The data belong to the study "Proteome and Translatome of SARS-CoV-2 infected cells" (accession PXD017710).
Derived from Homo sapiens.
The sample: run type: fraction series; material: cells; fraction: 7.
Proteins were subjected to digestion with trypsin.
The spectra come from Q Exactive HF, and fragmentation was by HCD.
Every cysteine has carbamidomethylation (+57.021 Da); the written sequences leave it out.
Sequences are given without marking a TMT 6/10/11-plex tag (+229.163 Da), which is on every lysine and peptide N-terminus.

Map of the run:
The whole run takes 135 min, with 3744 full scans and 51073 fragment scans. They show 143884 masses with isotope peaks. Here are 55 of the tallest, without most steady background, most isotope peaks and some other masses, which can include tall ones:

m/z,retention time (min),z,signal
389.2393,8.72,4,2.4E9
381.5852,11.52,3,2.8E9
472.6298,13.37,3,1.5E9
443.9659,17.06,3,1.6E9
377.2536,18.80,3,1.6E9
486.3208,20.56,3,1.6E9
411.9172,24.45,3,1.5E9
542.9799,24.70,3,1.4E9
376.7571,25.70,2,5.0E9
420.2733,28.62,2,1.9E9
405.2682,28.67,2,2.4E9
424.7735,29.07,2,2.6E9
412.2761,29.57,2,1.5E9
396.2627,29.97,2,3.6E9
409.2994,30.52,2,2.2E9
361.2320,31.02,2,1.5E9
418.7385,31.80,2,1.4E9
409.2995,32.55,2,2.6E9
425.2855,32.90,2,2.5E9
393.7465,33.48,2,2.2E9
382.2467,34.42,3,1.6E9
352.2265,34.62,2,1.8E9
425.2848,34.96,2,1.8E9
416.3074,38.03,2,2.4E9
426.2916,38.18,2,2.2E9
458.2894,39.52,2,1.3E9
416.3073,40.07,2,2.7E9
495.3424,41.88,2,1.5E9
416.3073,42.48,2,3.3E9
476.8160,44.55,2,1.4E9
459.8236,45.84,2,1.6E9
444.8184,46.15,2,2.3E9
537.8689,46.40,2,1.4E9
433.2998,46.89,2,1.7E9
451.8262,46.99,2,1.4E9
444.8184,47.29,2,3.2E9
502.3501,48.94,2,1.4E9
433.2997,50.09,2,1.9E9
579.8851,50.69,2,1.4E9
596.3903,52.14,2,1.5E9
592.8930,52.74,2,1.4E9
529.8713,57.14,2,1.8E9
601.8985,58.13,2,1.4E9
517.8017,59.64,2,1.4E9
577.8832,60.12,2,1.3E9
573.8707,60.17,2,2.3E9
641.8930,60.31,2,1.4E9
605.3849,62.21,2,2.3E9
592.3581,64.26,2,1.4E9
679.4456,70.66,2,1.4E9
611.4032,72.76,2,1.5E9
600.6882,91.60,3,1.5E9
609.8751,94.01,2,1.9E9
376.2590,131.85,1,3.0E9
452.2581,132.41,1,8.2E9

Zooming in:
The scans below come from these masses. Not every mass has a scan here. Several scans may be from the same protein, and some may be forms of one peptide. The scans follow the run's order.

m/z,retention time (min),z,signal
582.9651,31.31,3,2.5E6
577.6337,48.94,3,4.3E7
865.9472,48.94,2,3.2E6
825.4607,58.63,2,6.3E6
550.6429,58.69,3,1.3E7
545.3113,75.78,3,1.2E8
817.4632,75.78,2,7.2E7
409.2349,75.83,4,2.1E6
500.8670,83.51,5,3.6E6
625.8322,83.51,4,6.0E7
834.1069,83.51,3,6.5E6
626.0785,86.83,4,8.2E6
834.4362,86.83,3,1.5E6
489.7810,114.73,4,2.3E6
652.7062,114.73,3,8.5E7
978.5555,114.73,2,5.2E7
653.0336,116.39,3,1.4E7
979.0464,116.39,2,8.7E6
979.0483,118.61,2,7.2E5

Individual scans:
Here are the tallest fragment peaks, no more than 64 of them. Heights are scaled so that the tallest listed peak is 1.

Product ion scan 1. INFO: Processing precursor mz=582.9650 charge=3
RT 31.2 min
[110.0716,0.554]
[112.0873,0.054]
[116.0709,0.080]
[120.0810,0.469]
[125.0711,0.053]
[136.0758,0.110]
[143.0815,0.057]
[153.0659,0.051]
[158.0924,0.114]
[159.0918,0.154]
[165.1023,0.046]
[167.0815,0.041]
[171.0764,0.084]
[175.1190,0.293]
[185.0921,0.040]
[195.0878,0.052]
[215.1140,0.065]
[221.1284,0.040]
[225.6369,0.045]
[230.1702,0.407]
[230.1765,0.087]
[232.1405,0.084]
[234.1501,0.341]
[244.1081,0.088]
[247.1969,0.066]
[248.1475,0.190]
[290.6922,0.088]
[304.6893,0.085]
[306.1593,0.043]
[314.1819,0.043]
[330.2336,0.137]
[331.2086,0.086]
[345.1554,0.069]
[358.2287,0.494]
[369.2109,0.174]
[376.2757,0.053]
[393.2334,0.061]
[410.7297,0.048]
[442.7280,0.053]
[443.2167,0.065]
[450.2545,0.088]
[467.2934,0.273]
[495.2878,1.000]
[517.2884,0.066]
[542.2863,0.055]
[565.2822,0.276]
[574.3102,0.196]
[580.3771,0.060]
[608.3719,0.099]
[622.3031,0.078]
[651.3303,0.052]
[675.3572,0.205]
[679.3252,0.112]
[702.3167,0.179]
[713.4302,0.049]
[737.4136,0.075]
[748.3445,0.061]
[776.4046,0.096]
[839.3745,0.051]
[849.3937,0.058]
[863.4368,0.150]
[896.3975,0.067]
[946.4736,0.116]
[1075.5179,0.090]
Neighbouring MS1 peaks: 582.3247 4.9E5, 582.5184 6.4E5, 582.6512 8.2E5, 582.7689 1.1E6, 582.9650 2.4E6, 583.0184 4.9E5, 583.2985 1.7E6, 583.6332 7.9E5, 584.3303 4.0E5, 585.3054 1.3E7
Ion assignments: imm H (110.0716) | imm R-17 (112.0873) | y1-17 (158.0924) | imm W (159.0918) | y1 (175.1190) | y2-17 (215.1140) | tag ion (230.1702) | y2 (232.1405) | internal-GW (244.1081) | b2^2 (248.1475) | b3^2 (304.6893) | y3-17 (314.1819) | a1 (330.2336) | y3 (331.2086) | internal-TGW (345.1554) | b1 (358.2287) | b4^2 (369.2109) | b5^2 (442.7280) | a2 (467.2934) | b2 (495.2878) | y4 (517.2884) | y5 (574.3102) | a3 (580.3771) | b3 (608.3719) | y6 (675.3572) | b4 (737.4136) | y7 (776.4046) | y8 (863.4368) | y9-64 (946.4736) | y10-64 (1075.5179)
Ranked matches:
- QHIEM[Oxidation]STTGWVGR (prob. 99%)
From: Dipeptidyl peptidase 4 (DPP4, P27487)

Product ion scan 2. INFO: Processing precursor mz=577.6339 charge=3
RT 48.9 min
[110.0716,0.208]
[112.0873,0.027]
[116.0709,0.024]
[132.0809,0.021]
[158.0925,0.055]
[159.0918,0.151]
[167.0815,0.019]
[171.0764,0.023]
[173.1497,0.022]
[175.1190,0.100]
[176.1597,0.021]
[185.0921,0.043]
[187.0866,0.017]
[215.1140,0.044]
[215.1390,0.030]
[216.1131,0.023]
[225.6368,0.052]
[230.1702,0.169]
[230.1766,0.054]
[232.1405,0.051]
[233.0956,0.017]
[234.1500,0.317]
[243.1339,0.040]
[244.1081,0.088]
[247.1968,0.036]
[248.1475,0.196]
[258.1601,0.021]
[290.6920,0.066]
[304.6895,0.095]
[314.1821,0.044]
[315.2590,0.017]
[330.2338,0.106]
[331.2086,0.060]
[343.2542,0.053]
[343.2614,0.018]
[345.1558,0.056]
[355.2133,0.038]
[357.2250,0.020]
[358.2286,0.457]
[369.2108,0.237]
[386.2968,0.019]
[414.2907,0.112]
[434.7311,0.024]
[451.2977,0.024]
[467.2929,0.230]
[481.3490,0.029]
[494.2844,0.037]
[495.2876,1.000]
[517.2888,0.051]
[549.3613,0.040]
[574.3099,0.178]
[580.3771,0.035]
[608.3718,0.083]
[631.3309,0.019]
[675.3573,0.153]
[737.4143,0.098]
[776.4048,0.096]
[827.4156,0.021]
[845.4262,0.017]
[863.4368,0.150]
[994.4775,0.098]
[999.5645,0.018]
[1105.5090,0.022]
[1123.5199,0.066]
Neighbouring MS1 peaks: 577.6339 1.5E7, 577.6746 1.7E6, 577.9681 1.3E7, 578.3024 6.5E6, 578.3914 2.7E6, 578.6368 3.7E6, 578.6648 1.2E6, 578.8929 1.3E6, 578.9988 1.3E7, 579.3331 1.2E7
Against scan 1, the neutral mass is about 15.99 Da lighter. Recurring here: that scan's y1, y2, y3, y4, y5, y6, y7 and y8. Shifted by that mass, divided by the ion's charge: scan 1's b5^2 to 434.7311.
Ion assignments: imm H (110.0716) | imm R-17 (112.0873) | y1-17 (158.0925) | imm W (159.0918) | y1 (175.1190) | y2-17 (215.1140) | internal-IE-28 (215.1390) | internal-GW-28 (216.1131) | tag ion (230.1702) | y2 (232.1405) | internal-IE (243.1339) | internal-GW (244.1081) | b2^2 (248.1475) | b3^2 (304.6895) | y3-17 (314.1821) | a1 (330.2338) | y3 (331.2086) | internal-TGW (345.1558) | b1 (358.2286) | b4^2 (369.2108) | b5^2 (434.7311) | a2 (467.2929) | b2 (495.2876) | y4 (517.2888) | y5 (574.3099) | a3 (580.3771) | b3 (608.3718) | y6 (675.3573) | b4 (737.4143) | y7 (776.4048) | y8-18 (845.4262) | y8 (863.4368) | y9 (994.4775) | y10-18 (1105.5090) | y10 (1123.5199)
Ranked matches:
- QHIEMSTTGWVGR (prob. 99%)
From: Dipeptidyl peptidase 4 (DPP4, P27487)

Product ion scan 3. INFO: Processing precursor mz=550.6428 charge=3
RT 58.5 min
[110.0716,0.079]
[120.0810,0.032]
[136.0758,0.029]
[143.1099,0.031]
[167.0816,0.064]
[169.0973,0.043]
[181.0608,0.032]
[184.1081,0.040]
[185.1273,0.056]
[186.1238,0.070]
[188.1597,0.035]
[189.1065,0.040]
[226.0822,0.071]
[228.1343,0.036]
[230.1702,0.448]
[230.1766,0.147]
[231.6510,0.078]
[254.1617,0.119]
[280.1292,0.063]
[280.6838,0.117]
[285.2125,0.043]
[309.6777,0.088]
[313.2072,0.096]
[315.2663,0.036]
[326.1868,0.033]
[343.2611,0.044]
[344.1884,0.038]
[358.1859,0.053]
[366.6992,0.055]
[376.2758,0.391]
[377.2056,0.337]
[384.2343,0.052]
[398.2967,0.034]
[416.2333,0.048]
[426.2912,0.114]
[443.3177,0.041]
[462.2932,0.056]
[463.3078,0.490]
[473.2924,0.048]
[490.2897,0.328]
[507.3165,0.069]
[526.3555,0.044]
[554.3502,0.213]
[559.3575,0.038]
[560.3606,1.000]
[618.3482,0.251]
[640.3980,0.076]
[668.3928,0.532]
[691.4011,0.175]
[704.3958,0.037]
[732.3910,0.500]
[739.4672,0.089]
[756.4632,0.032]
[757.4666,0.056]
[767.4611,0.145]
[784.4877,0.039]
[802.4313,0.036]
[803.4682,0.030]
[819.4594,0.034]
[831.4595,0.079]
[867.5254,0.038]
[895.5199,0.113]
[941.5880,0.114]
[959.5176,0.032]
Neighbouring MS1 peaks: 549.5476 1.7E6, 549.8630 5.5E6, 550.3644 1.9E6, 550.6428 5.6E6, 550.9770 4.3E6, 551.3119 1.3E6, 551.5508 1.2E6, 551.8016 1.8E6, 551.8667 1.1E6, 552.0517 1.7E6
Ion assignments: internal-VQ (228.1343) | tag ion (230.1702) | y3^2 (280.6838) | y1 (376.2758) | b1 (377.2056) | b2-64 (426.2912) | a2 (462.2932) | y2 (463.3078) | b2 (490.2897) | b3-64 (554.3502) | y3 (560.3606) | b3 (618.3482) | b4-64 (668.3928) | y4 (691.4011) | a4 (704.3958) | b4 (732.3910) | b5-64 (767.4611) | y5-17 (802.4313) | a5 (803.4682) | y5 (819.4594) | b5 (831.4595) | b6-64 (895.5199) | b6 (959.5176)
Ranked matches:
- M[Oxidation]LQNVQMPSK (prob. 99%)
From: Dipeptidyl peptidase 4 (DPP4, P27487)

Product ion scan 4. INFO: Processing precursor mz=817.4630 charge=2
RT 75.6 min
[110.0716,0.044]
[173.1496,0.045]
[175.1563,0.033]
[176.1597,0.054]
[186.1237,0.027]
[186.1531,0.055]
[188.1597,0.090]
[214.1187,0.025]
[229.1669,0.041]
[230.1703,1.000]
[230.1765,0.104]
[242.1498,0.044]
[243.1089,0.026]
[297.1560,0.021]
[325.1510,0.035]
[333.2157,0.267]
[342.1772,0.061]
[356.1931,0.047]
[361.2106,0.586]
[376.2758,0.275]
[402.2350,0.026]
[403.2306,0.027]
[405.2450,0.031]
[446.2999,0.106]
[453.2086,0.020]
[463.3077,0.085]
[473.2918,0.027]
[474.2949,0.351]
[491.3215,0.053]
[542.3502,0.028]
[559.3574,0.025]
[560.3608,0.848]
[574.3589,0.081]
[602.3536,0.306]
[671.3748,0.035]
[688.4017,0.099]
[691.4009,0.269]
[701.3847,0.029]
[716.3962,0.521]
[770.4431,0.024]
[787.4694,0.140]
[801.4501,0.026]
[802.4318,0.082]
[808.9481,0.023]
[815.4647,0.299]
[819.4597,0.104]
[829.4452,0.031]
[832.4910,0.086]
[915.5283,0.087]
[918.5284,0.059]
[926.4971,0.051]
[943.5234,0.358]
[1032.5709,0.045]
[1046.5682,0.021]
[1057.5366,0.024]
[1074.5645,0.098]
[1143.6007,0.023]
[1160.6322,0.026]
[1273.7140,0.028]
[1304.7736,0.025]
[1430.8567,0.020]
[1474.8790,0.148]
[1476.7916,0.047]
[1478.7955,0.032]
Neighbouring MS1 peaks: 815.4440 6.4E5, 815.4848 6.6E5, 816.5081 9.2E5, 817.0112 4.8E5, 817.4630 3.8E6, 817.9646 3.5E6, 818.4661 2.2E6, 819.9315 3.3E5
Relative to scan 3, this peptide measures about 16.00 Da lighter. Shared peaks include scan 3's y1, y2, y3, y4 and y5. Shifted by that mass: scan 3's b1 to 361.2106, b2 to 474.2949, b3 to 602.3536, b4 to 716.3962, b5 to 815.4647.
Ion assignments: internal-NV-28 (186.1237) | internal-NV (214.1187) | tag ion (230.1703) | internal-LQ (242.1498) | internal-QN (243.1089) | a1 (333.2157) | internal-QNV (342.1772) | internal-LQN (356.1931) | b1 (361.2106) | y1 (376.2758) | a2 (446.2999) | y2 (463.3077) | b2 (474.2949) | y3-18 (542.3502) | y3 (560.3608) | a3 (574.3589) | b3 (602.3536) | a4 (688.4017) | y4 (691.4009) | b4 (716.3962) | a5 (787.4694) | y5-18 (801.4501) | y5-17 (802.4318) | precursor-17^2 (808.9481) | b5 (815.4647) | y5 (819.4597) | a6 (915.5283) | y6 (918.5284) | b6-17 (926.4971) | b6 (943.5234) | y7 (1032.5709) | a7 (1046.5682) | b7-17 (1057.5366) | b7 (1074.5645) | y8-17 (1143.6007) | y8 (1160.6322) | y9 (1273.7140)
Ranked matches:
- MLQNVQMPSK (prob. 99%)
From: Dipeptidyl peptidase 4 (DPP4, P27487)

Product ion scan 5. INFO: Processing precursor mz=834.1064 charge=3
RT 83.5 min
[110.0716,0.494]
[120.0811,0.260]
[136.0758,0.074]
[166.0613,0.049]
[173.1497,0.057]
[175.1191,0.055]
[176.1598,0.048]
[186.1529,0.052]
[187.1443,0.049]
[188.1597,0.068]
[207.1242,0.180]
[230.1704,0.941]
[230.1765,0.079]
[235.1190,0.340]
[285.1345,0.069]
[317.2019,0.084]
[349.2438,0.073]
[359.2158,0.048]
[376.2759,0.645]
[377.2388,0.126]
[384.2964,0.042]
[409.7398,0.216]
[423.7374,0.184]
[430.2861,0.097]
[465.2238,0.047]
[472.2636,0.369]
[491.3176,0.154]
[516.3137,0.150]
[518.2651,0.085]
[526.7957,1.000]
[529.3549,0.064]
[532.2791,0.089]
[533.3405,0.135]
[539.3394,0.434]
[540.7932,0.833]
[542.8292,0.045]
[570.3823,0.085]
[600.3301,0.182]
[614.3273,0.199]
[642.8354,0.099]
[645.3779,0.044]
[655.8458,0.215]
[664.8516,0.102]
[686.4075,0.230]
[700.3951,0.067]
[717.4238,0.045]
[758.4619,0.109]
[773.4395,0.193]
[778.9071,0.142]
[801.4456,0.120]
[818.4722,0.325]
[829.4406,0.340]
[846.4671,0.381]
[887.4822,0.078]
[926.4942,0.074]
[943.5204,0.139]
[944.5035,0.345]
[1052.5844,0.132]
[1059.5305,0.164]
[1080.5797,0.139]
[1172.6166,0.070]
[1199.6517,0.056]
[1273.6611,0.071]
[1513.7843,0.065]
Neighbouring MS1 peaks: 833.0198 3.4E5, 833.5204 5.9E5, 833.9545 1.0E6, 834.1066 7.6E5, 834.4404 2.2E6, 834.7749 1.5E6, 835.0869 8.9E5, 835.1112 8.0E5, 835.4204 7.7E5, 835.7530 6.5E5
Ion assignments: imm H (110.0716) | imm F (120.0811) | imm Y (136.0758) | internal-PH-28 (207.1242) | tag ion (230.1704) | internal-PH (235.1190) | internal-HF (285.1345) | a1 (349.2438) | b4^2 (359.2158) | y1 (376.2759) | b1 (377.2388) | b5^2 (423.7374) | b6^2 (472.2636) | b2-17 (516.3137) | b7-17^2 (532.2791) | b2 (533.3405) | y2 (539.3394) | b7^2 (540.7932) | b8^2 (614.3273) | b9-18^2 (655.8458) | b9^2 (664.8516) | y3 (686.4075) | b4-17 (700.3951) | b4 (717.4238) | y4 (773.4395) | b11^2 (778.9071) | a5 (818.4722) | b5-17 (829.4406) | b5 (846.4671) | y5 (887.4822) | b6-17 (926.4942) | b6 (943.5204) | y6 (944.5035) | a7 (1052.5844) | y7 (1059.5305) | b7 (1080.5797) | y8 (1172.6166) | y9 (1273.6611)
Ranked matches:
- FRPSEPHFTLDGNSFYK (prob. 99%)
From: Dipeptidyl peptidase 4 (DPP4, P27487)

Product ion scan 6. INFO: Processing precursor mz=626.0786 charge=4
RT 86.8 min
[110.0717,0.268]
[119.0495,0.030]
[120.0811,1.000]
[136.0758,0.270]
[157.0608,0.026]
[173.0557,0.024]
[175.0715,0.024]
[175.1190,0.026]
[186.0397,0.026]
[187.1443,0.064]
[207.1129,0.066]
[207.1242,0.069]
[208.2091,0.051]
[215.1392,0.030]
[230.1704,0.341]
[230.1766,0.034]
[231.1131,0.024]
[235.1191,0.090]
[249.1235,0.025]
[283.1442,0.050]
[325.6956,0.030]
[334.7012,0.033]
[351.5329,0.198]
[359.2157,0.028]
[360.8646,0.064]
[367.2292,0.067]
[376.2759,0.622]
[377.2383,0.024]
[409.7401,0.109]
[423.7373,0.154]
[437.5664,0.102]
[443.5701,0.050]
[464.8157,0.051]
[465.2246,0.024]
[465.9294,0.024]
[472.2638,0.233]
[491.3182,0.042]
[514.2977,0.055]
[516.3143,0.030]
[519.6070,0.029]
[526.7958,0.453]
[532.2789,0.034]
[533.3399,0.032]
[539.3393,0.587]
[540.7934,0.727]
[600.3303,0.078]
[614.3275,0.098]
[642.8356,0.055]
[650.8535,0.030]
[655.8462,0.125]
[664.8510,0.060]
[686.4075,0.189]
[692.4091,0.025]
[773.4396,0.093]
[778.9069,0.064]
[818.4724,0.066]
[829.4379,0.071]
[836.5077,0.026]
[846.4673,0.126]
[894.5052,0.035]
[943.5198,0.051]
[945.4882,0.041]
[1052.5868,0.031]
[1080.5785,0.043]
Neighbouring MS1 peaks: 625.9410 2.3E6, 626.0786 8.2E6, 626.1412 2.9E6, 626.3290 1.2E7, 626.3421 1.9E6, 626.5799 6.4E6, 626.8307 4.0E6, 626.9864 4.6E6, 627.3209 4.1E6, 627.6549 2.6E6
Compared with scan 5, this peptide measures about 0.99 Da heavier. Recurring here: scan 5's b7^2, b8^2, b9^2, b11^2, y1, y2, y3 and y4. Shifted by that mass: that scan's y6 to 945.4882.
Ion assignments: imm H (110.0717) | imm F (120.0811) | imm Y (136.0758) | internal-DG (173.0557) | internal-TL-28 (187.1443) | internal-PH-28 (207.1242) | internal-TL (215.1392) | tag ion (230.1704) | internal-FT-18 (231.1131) | internal-PH (235.1191) | internal-FT (249.1235) | b4^2 (359.2157) | b7^3 (360.8646) | y1 (376.2759) | b1 (377.2383) | b5^2 (423.7373) | b9^3 (443.5701) | b6^2 (472.2638) | b2-17 (516.3143) | b11^3 (519.6070) | b7-17^2 (532.2789) | b2 (533.3399) | y2 (539.3393) | b7^2 (540.7934) | b8^2 (614.3275) | b9-18^2 (655.8462) | b9^2 (664.8510) | y3 (686.4075) | y4 (773.4396) | b11^2 (778.9069) | a5 (818.4724) | b5-17 (829.4379) | b5 (846.4673) | b6 (943.5198) | y6 (945.4882) | a7 (1052.5868) | b7 (1080.5785)
Ranked matches:
- FRPSEPHFTLDGN[Deamidated]SFYK (prob. 95%)
From: Dipeptidyl peptidase 4 (DPP4, P27487)

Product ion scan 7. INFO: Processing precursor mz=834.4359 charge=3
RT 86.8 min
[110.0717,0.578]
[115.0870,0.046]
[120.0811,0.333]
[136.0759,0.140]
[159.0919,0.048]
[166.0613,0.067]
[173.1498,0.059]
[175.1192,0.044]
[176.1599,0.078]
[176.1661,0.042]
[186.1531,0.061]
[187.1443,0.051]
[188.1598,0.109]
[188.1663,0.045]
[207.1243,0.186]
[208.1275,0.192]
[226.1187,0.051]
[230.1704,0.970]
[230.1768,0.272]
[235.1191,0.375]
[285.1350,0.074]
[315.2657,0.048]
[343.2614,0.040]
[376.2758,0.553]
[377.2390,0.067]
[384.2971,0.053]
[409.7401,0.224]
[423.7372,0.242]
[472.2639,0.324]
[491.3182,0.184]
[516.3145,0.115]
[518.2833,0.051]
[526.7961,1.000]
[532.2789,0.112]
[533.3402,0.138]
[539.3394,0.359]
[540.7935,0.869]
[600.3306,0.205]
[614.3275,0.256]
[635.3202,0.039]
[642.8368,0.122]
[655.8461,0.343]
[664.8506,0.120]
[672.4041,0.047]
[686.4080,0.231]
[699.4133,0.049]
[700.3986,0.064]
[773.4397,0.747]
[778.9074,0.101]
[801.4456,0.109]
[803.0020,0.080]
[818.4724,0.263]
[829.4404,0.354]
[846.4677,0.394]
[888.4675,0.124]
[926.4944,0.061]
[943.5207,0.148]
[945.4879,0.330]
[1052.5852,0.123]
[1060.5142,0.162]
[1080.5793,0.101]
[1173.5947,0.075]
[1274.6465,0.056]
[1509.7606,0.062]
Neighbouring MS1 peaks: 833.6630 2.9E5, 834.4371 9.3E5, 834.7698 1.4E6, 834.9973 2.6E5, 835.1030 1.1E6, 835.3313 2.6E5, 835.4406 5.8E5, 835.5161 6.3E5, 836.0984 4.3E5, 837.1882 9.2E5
Same neutral mass as scan 6, at another charge and at about the same time. Shared peaks include that scan's b8^2, b9^2, b11^2, y1, y2, y3, y4 and y6.
Ion assignments: imm H (110.0717) | imm F (120.0811) | imm Y (136.0759) | internal-PH-28 (207.1243) | tag ion (230.1704) | internal-PH (235.1191) | internal-HF (285.1350) | y1 (376.2758) | b1 (377.2390) | b5^2 (423.7372) | b6^2 (472.2639) | b2-17 (516.3145) | b7-17^2 (532.2789) | b2 (533.3402) | y2 (539.3394) | b7^2 (540.7935) | b8^2 (614.3275) | b9-18^2 (655.8461) | b9^2 (664.8506) | y3 (686.4080) | b4-18 (699.4133) | b4-17 (700.3986) | y4 (773.4397) | b11^2 (778.9074) | a5 (818.4724) | b5-17 (829.4404) | b5 (846.4677) | y5 (888.4675) | b6-17 (926.4944) | b6 (943.5207) | y6 (945.4879) | a7 (1052.5852) | y7 (1060.5142) | b7 (1080.5793) | y8 (1173.5947) | y9 (1274.6465)
Ranked matches:
- FRPSEPHFTLDGN[Deamidated]SFYK (prob. 99%)
From: Dipeptidyl peptidase 4 (DPP4, P27487)

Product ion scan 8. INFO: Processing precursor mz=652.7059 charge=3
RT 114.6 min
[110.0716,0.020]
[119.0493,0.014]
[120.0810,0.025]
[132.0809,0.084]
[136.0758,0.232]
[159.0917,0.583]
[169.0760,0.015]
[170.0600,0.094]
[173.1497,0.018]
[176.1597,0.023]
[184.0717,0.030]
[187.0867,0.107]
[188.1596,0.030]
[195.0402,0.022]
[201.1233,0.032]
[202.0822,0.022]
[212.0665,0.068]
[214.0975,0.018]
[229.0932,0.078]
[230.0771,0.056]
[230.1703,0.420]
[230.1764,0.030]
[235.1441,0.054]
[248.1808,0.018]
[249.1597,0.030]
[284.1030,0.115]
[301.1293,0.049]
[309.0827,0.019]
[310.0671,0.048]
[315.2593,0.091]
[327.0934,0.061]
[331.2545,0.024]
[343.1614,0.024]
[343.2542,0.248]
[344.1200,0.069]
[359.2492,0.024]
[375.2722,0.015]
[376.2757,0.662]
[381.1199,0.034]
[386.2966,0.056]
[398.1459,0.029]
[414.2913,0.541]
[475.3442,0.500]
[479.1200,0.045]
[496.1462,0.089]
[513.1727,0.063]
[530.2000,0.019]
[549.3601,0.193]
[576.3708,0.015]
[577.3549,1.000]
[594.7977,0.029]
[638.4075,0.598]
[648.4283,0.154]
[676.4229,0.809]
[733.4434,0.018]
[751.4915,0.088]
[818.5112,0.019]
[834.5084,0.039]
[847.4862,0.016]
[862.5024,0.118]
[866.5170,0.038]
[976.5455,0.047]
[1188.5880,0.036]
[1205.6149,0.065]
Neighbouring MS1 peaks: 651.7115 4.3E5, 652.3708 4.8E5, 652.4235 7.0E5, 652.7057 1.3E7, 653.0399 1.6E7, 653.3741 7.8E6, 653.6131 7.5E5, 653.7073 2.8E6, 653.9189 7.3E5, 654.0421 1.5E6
Ion assignments: imm Y (136.0758) | imm W (159.0917) | internal-ND-28 (202.0822) | internal-NN (229.0932) | internal-ND (230.0771) | tag ion (230.1703) | internal-WN (301.1293) | a1 (315.2593) | internal-NDI (343.1614) | b1 (343.2542) | internal-NND (344.1200) | y1-17 (359.2492) | y1 (376.2757) | a2 (386.2966) | b2 (414.2913) | y2 (475.3442) | internal-WNND (530.2000) | a3 (549.3601) | b3 (577.3549) | y3 (638.4075) | a4 (648.4283) | b4 (676.4229) | y4 (751.4915) | a5 (834.5084) | b5 (862.5024) | y5 (866.5170) | b6 (976.5455) | b8-17 (1188.5880) | b8 (1205.6149)
Ranked matches:
- LAYVWNNDIYVK (prob. 99%)
From: Dipeptidyl peptidase 4 (DPP4, P27487)

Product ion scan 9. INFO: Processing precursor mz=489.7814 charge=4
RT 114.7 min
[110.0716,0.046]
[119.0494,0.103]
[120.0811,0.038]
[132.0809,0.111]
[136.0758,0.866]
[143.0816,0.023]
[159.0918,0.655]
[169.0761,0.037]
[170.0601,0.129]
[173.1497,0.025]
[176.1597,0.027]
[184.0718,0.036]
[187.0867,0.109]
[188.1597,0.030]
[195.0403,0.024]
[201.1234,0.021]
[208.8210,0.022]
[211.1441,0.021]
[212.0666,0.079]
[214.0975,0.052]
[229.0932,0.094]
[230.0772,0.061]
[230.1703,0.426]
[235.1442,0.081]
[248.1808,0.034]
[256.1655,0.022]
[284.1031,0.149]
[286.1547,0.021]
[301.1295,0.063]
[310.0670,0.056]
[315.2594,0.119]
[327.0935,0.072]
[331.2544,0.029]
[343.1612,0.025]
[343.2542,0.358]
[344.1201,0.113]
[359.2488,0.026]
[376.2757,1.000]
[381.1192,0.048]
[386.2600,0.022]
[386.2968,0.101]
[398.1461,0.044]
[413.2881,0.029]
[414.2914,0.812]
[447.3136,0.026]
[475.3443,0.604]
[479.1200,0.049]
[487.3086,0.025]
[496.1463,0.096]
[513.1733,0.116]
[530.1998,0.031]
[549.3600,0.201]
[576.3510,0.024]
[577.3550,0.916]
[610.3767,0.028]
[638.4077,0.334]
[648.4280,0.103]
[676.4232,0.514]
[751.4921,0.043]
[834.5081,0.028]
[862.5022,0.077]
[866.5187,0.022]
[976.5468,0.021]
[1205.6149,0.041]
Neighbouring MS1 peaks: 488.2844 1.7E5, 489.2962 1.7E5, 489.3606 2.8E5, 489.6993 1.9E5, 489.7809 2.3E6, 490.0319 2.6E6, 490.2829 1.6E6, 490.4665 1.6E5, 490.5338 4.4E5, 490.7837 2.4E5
The same neutral mass as scan 8, at another charge and at about the same time. Recurring here: that scan's b5, b6, b8, y1, y2, y3, y4 and y5.
Ion assignments: imm Y (136.0758) | imm W (159.0918) | internal-NN (229.0932) | internal-ND (230.0772) | tag ion (230.1703) | internal-VW (286.1547) | internal-WN (301.1295) | a1 (315.2594) | internal-NDI (343.1612) | b1 (343.2542) | internal-NND (344.1201) | y1-17 (359.2488) | y1 (376.2757) | a2 (386.2968) | b2 (414.2914) | y2 (475.3443) | internal-WNND (530.1998) | a3 (549.3600) | b3 (577.3550) | y3 (638.4077) | a4 (648.4280) | b4 (676.4232) | y4 (751.4921) | a5 (834.5081) | b5 (862.5022) | y5 (866.5187) | b6 (976.5468) | b8 (1205.6149)
Ranked matches:
- LAYVWNNDIYVK (prob. 99%)
From: Dipeptidyl peptidase 4 (DPP4, P27487)

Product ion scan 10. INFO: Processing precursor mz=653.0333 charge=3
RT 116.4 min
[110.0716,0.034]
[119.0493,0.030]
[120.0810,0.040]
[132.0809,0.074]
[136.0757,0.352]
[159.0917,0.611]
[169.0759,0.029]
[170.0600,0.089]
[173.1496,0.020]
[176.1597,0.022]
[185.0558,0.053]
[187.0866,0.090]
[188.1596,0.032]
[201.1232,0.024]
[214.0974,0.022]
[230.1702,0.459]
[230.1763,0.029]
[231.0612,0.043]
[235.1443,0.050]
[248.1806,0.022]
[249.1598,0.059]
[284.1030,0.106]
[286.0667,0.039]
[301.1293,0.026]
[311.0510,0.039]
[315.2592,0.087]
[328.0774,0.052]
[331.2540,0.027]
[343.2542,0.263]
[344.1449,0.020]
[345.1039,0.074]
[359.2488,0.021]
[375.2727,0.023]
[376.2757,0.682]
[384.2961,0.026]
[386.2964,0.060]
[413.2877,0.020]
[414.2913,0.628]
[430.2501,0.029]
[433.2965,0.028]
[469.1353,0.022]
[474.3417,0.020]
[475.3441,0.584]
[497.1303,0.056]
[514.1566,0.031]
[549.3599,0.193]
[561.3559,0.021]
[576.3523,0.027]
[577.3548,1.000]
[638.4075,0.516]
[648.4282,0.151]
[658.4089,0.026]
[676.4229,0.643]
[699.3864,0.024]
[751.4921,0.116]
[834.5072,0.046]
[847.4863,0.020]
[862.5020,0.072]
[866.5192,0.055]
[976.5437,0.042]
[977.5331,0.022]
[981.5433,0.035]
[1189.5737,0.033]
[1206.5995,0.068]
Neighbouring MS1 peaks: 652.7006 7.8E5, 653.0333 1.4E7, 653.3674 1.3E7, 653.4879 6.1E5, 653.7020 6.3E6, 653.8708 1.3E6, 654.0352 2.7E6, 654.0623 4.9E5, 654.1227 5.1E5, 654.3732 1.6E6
Compared with scan 9, this peptide measures about 0.98 Da heavier. Recurring here: scan 9's b4, b5, b6, y1, y2, y3, y4 and y5. Moved by the same mass: scan 9's b8 to 1206.5995.
Ion assignments: imm Y (136.0757) | imm W (159.0917) | tag ion (230.1702) | internal-N[Deamidated]D (231.0612) | internal-WN (301.1293) | a1 (315.2592) | b1 (343.2542) | internal-N[Deamidated]DI (344.1449) | internal-NN[Deamidated]D (345.1039) | y1-17 (359.2488) | y1 (376.2757) | a2 (386.2964) | b2 (414.2913) | y2 (475.3441) | a3 (549.3599) | b3 (577.3548) | y3 (638.4075) | a4 (648.4282) | b4-18 (658.4089) | b4 (676.4229) | y4 (751.4921) | a5 (834.5072) | b5 (862.5020) | y5 (866.5192) | b6 (976.5437) | y6 (981.5433) | b8-17 (1189.5737) | b8 (1206.5995)
Ranked matches:
- LAYVWNN[Deamidated]DIYVK (prob. 95%)
From: Dipeptidyl peptidase 4 (DPP4, P27487)

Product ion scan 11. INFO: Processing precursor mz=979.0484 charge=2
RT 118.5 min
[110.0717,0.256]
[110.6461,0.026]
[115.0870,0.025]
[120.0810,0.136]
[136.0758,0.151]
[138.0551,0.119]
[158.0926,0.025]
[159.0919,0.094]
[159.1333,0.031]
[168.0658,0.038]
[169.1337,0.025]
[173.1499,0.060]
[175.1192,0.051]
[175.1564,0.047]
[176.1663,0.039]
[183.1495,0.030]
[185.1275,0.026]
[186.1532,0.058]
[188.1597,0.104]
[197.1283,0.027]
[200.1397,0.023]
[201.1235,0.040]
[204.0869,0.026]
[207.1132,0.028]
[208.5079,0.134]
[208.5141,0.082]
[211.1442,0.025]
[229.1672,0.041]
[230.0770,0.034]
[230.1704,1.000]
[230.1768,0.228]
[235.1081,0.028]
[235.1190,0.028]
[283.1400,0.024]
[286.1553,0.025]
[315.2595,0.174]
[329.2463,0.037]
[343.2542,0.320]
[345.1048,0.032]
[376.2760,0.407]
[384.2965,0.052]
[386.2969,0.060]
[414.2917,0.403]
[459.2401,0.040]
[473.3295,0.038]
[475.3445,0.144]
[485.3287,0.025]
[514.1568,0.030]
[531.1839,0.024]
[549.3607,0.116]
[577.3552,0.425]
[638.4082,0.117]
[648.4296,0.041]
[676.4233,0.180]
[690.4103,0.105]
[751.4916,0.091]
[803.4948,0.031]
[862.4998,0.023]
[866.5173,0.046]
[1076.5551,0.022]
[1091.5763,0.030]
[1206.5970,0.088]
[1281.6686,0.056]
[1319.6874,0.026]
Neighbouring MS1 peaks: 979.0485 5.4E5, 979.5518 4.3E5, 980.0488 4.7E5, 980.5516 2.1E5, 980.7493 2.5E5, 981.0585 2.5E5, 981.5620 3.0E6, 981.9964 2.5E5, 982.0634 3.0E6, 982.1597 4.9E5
Same neutral mass as scan 10, at another charge, but 2 min later. Shared peaks include scan 10's b4, b5, b8, y1, y2, y3, y4 and y5.
Ion assignments: imm Y (136.0758) | imm W (159.0919) | internal-AY-28 (207.1132) | internal-NN[Deamidated] (230.0770) | tag ion (230.1704) | internal-AY (235.1081) | internal-VW (286.1553) | a1 (315.2595) | b1 (343.2542) | internal-NN[Deamidated]D (345.1048) | y1 (376.2760) | a2 (386.2969) | b2 (414.2917) | y2 (475.3445) | internal-WNN[Deamidated]D (531.1839) | a3 (549.3607) | b3 (577.3552) | y3 (638.4082) | a4 (648.4296) | b4 (676.4233) | y4 (751.4916) | b5 (862.4998) | y5 (866.5173) | b7 (1091.5763) | b8 (1206.5970) | y8 (1281.6686) | b9 (1319.6874)
Ranked matches:
- LAYVWNN[Deamidated]DIYVK (prob. 80%)
- LAYVWN[Deamidated]NDIYVK (prob. 15%)
From: Dipeptidyl peptidase 4 (DPP4, P27487)

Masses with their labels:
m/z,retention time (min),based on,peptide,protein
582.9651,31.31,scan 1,QHIEM[Oxidation]STTGWVGR,DPP4
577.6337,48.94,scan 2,QHIEMSTTGWVGR,DPP4
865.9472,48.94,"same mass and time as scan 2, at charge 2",QHIEMSTTGWVGR,DPP4
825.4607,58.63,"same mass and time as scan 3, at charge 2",M[Oxidation]LQNVQMPSK,DPP4
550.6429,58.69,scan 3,M[Oxidation]LQNVQMPSK,DPP4
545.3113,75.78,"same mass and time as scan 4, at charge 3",MLQNVQMPSK,DPP4
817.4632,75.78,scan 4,MLQNVQMPSK,DPP4
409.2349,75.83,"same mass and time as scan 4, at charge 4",MLQNVQMPSK,DPP4
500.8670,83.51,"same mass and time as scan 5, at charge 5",FRPSEPHFTLDGNSFYK,DPP4
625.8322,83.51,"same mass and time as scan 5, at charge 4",FRPSEPHFTLDGNSFYK,DPP4
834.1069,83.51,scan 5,FRPSEPHFTLDGNSFYK,DPP4
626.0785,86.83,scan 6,FRPSEPHFTLDGN[Deamidated]SFYK,DPP4
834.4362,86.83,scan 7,FRPSEPHFTLDGN[Deamidated]SFYK,DPP4
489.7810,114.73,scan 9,LAYVWNNDIYVK,DPP4
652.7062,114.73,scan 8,LAYVWNNDIYVK,DPP4
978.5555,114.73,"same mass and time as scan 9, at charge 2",LAYVWNNDIYVK,DPP4
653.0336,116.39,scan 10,LAYVWNN[Deamidated]DIYVK,DPP4
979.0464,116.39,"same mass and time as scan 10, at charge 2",LAYVWNN[Deamidated]DIYVK,DPP4
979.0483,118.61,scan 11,LAYVWNN[Deamidated]DIYVK (site uncertain),DPP4

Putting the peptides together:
- Scans 1, 2, 3, 4, 5, 6, 7, 8, 9, 10 and 11: 4 peptides of Dipeptidyl peptidase 4 (DPP4, P27487). These scans cover residues 164-175, 344-373 and 503-512 of its 766 residues.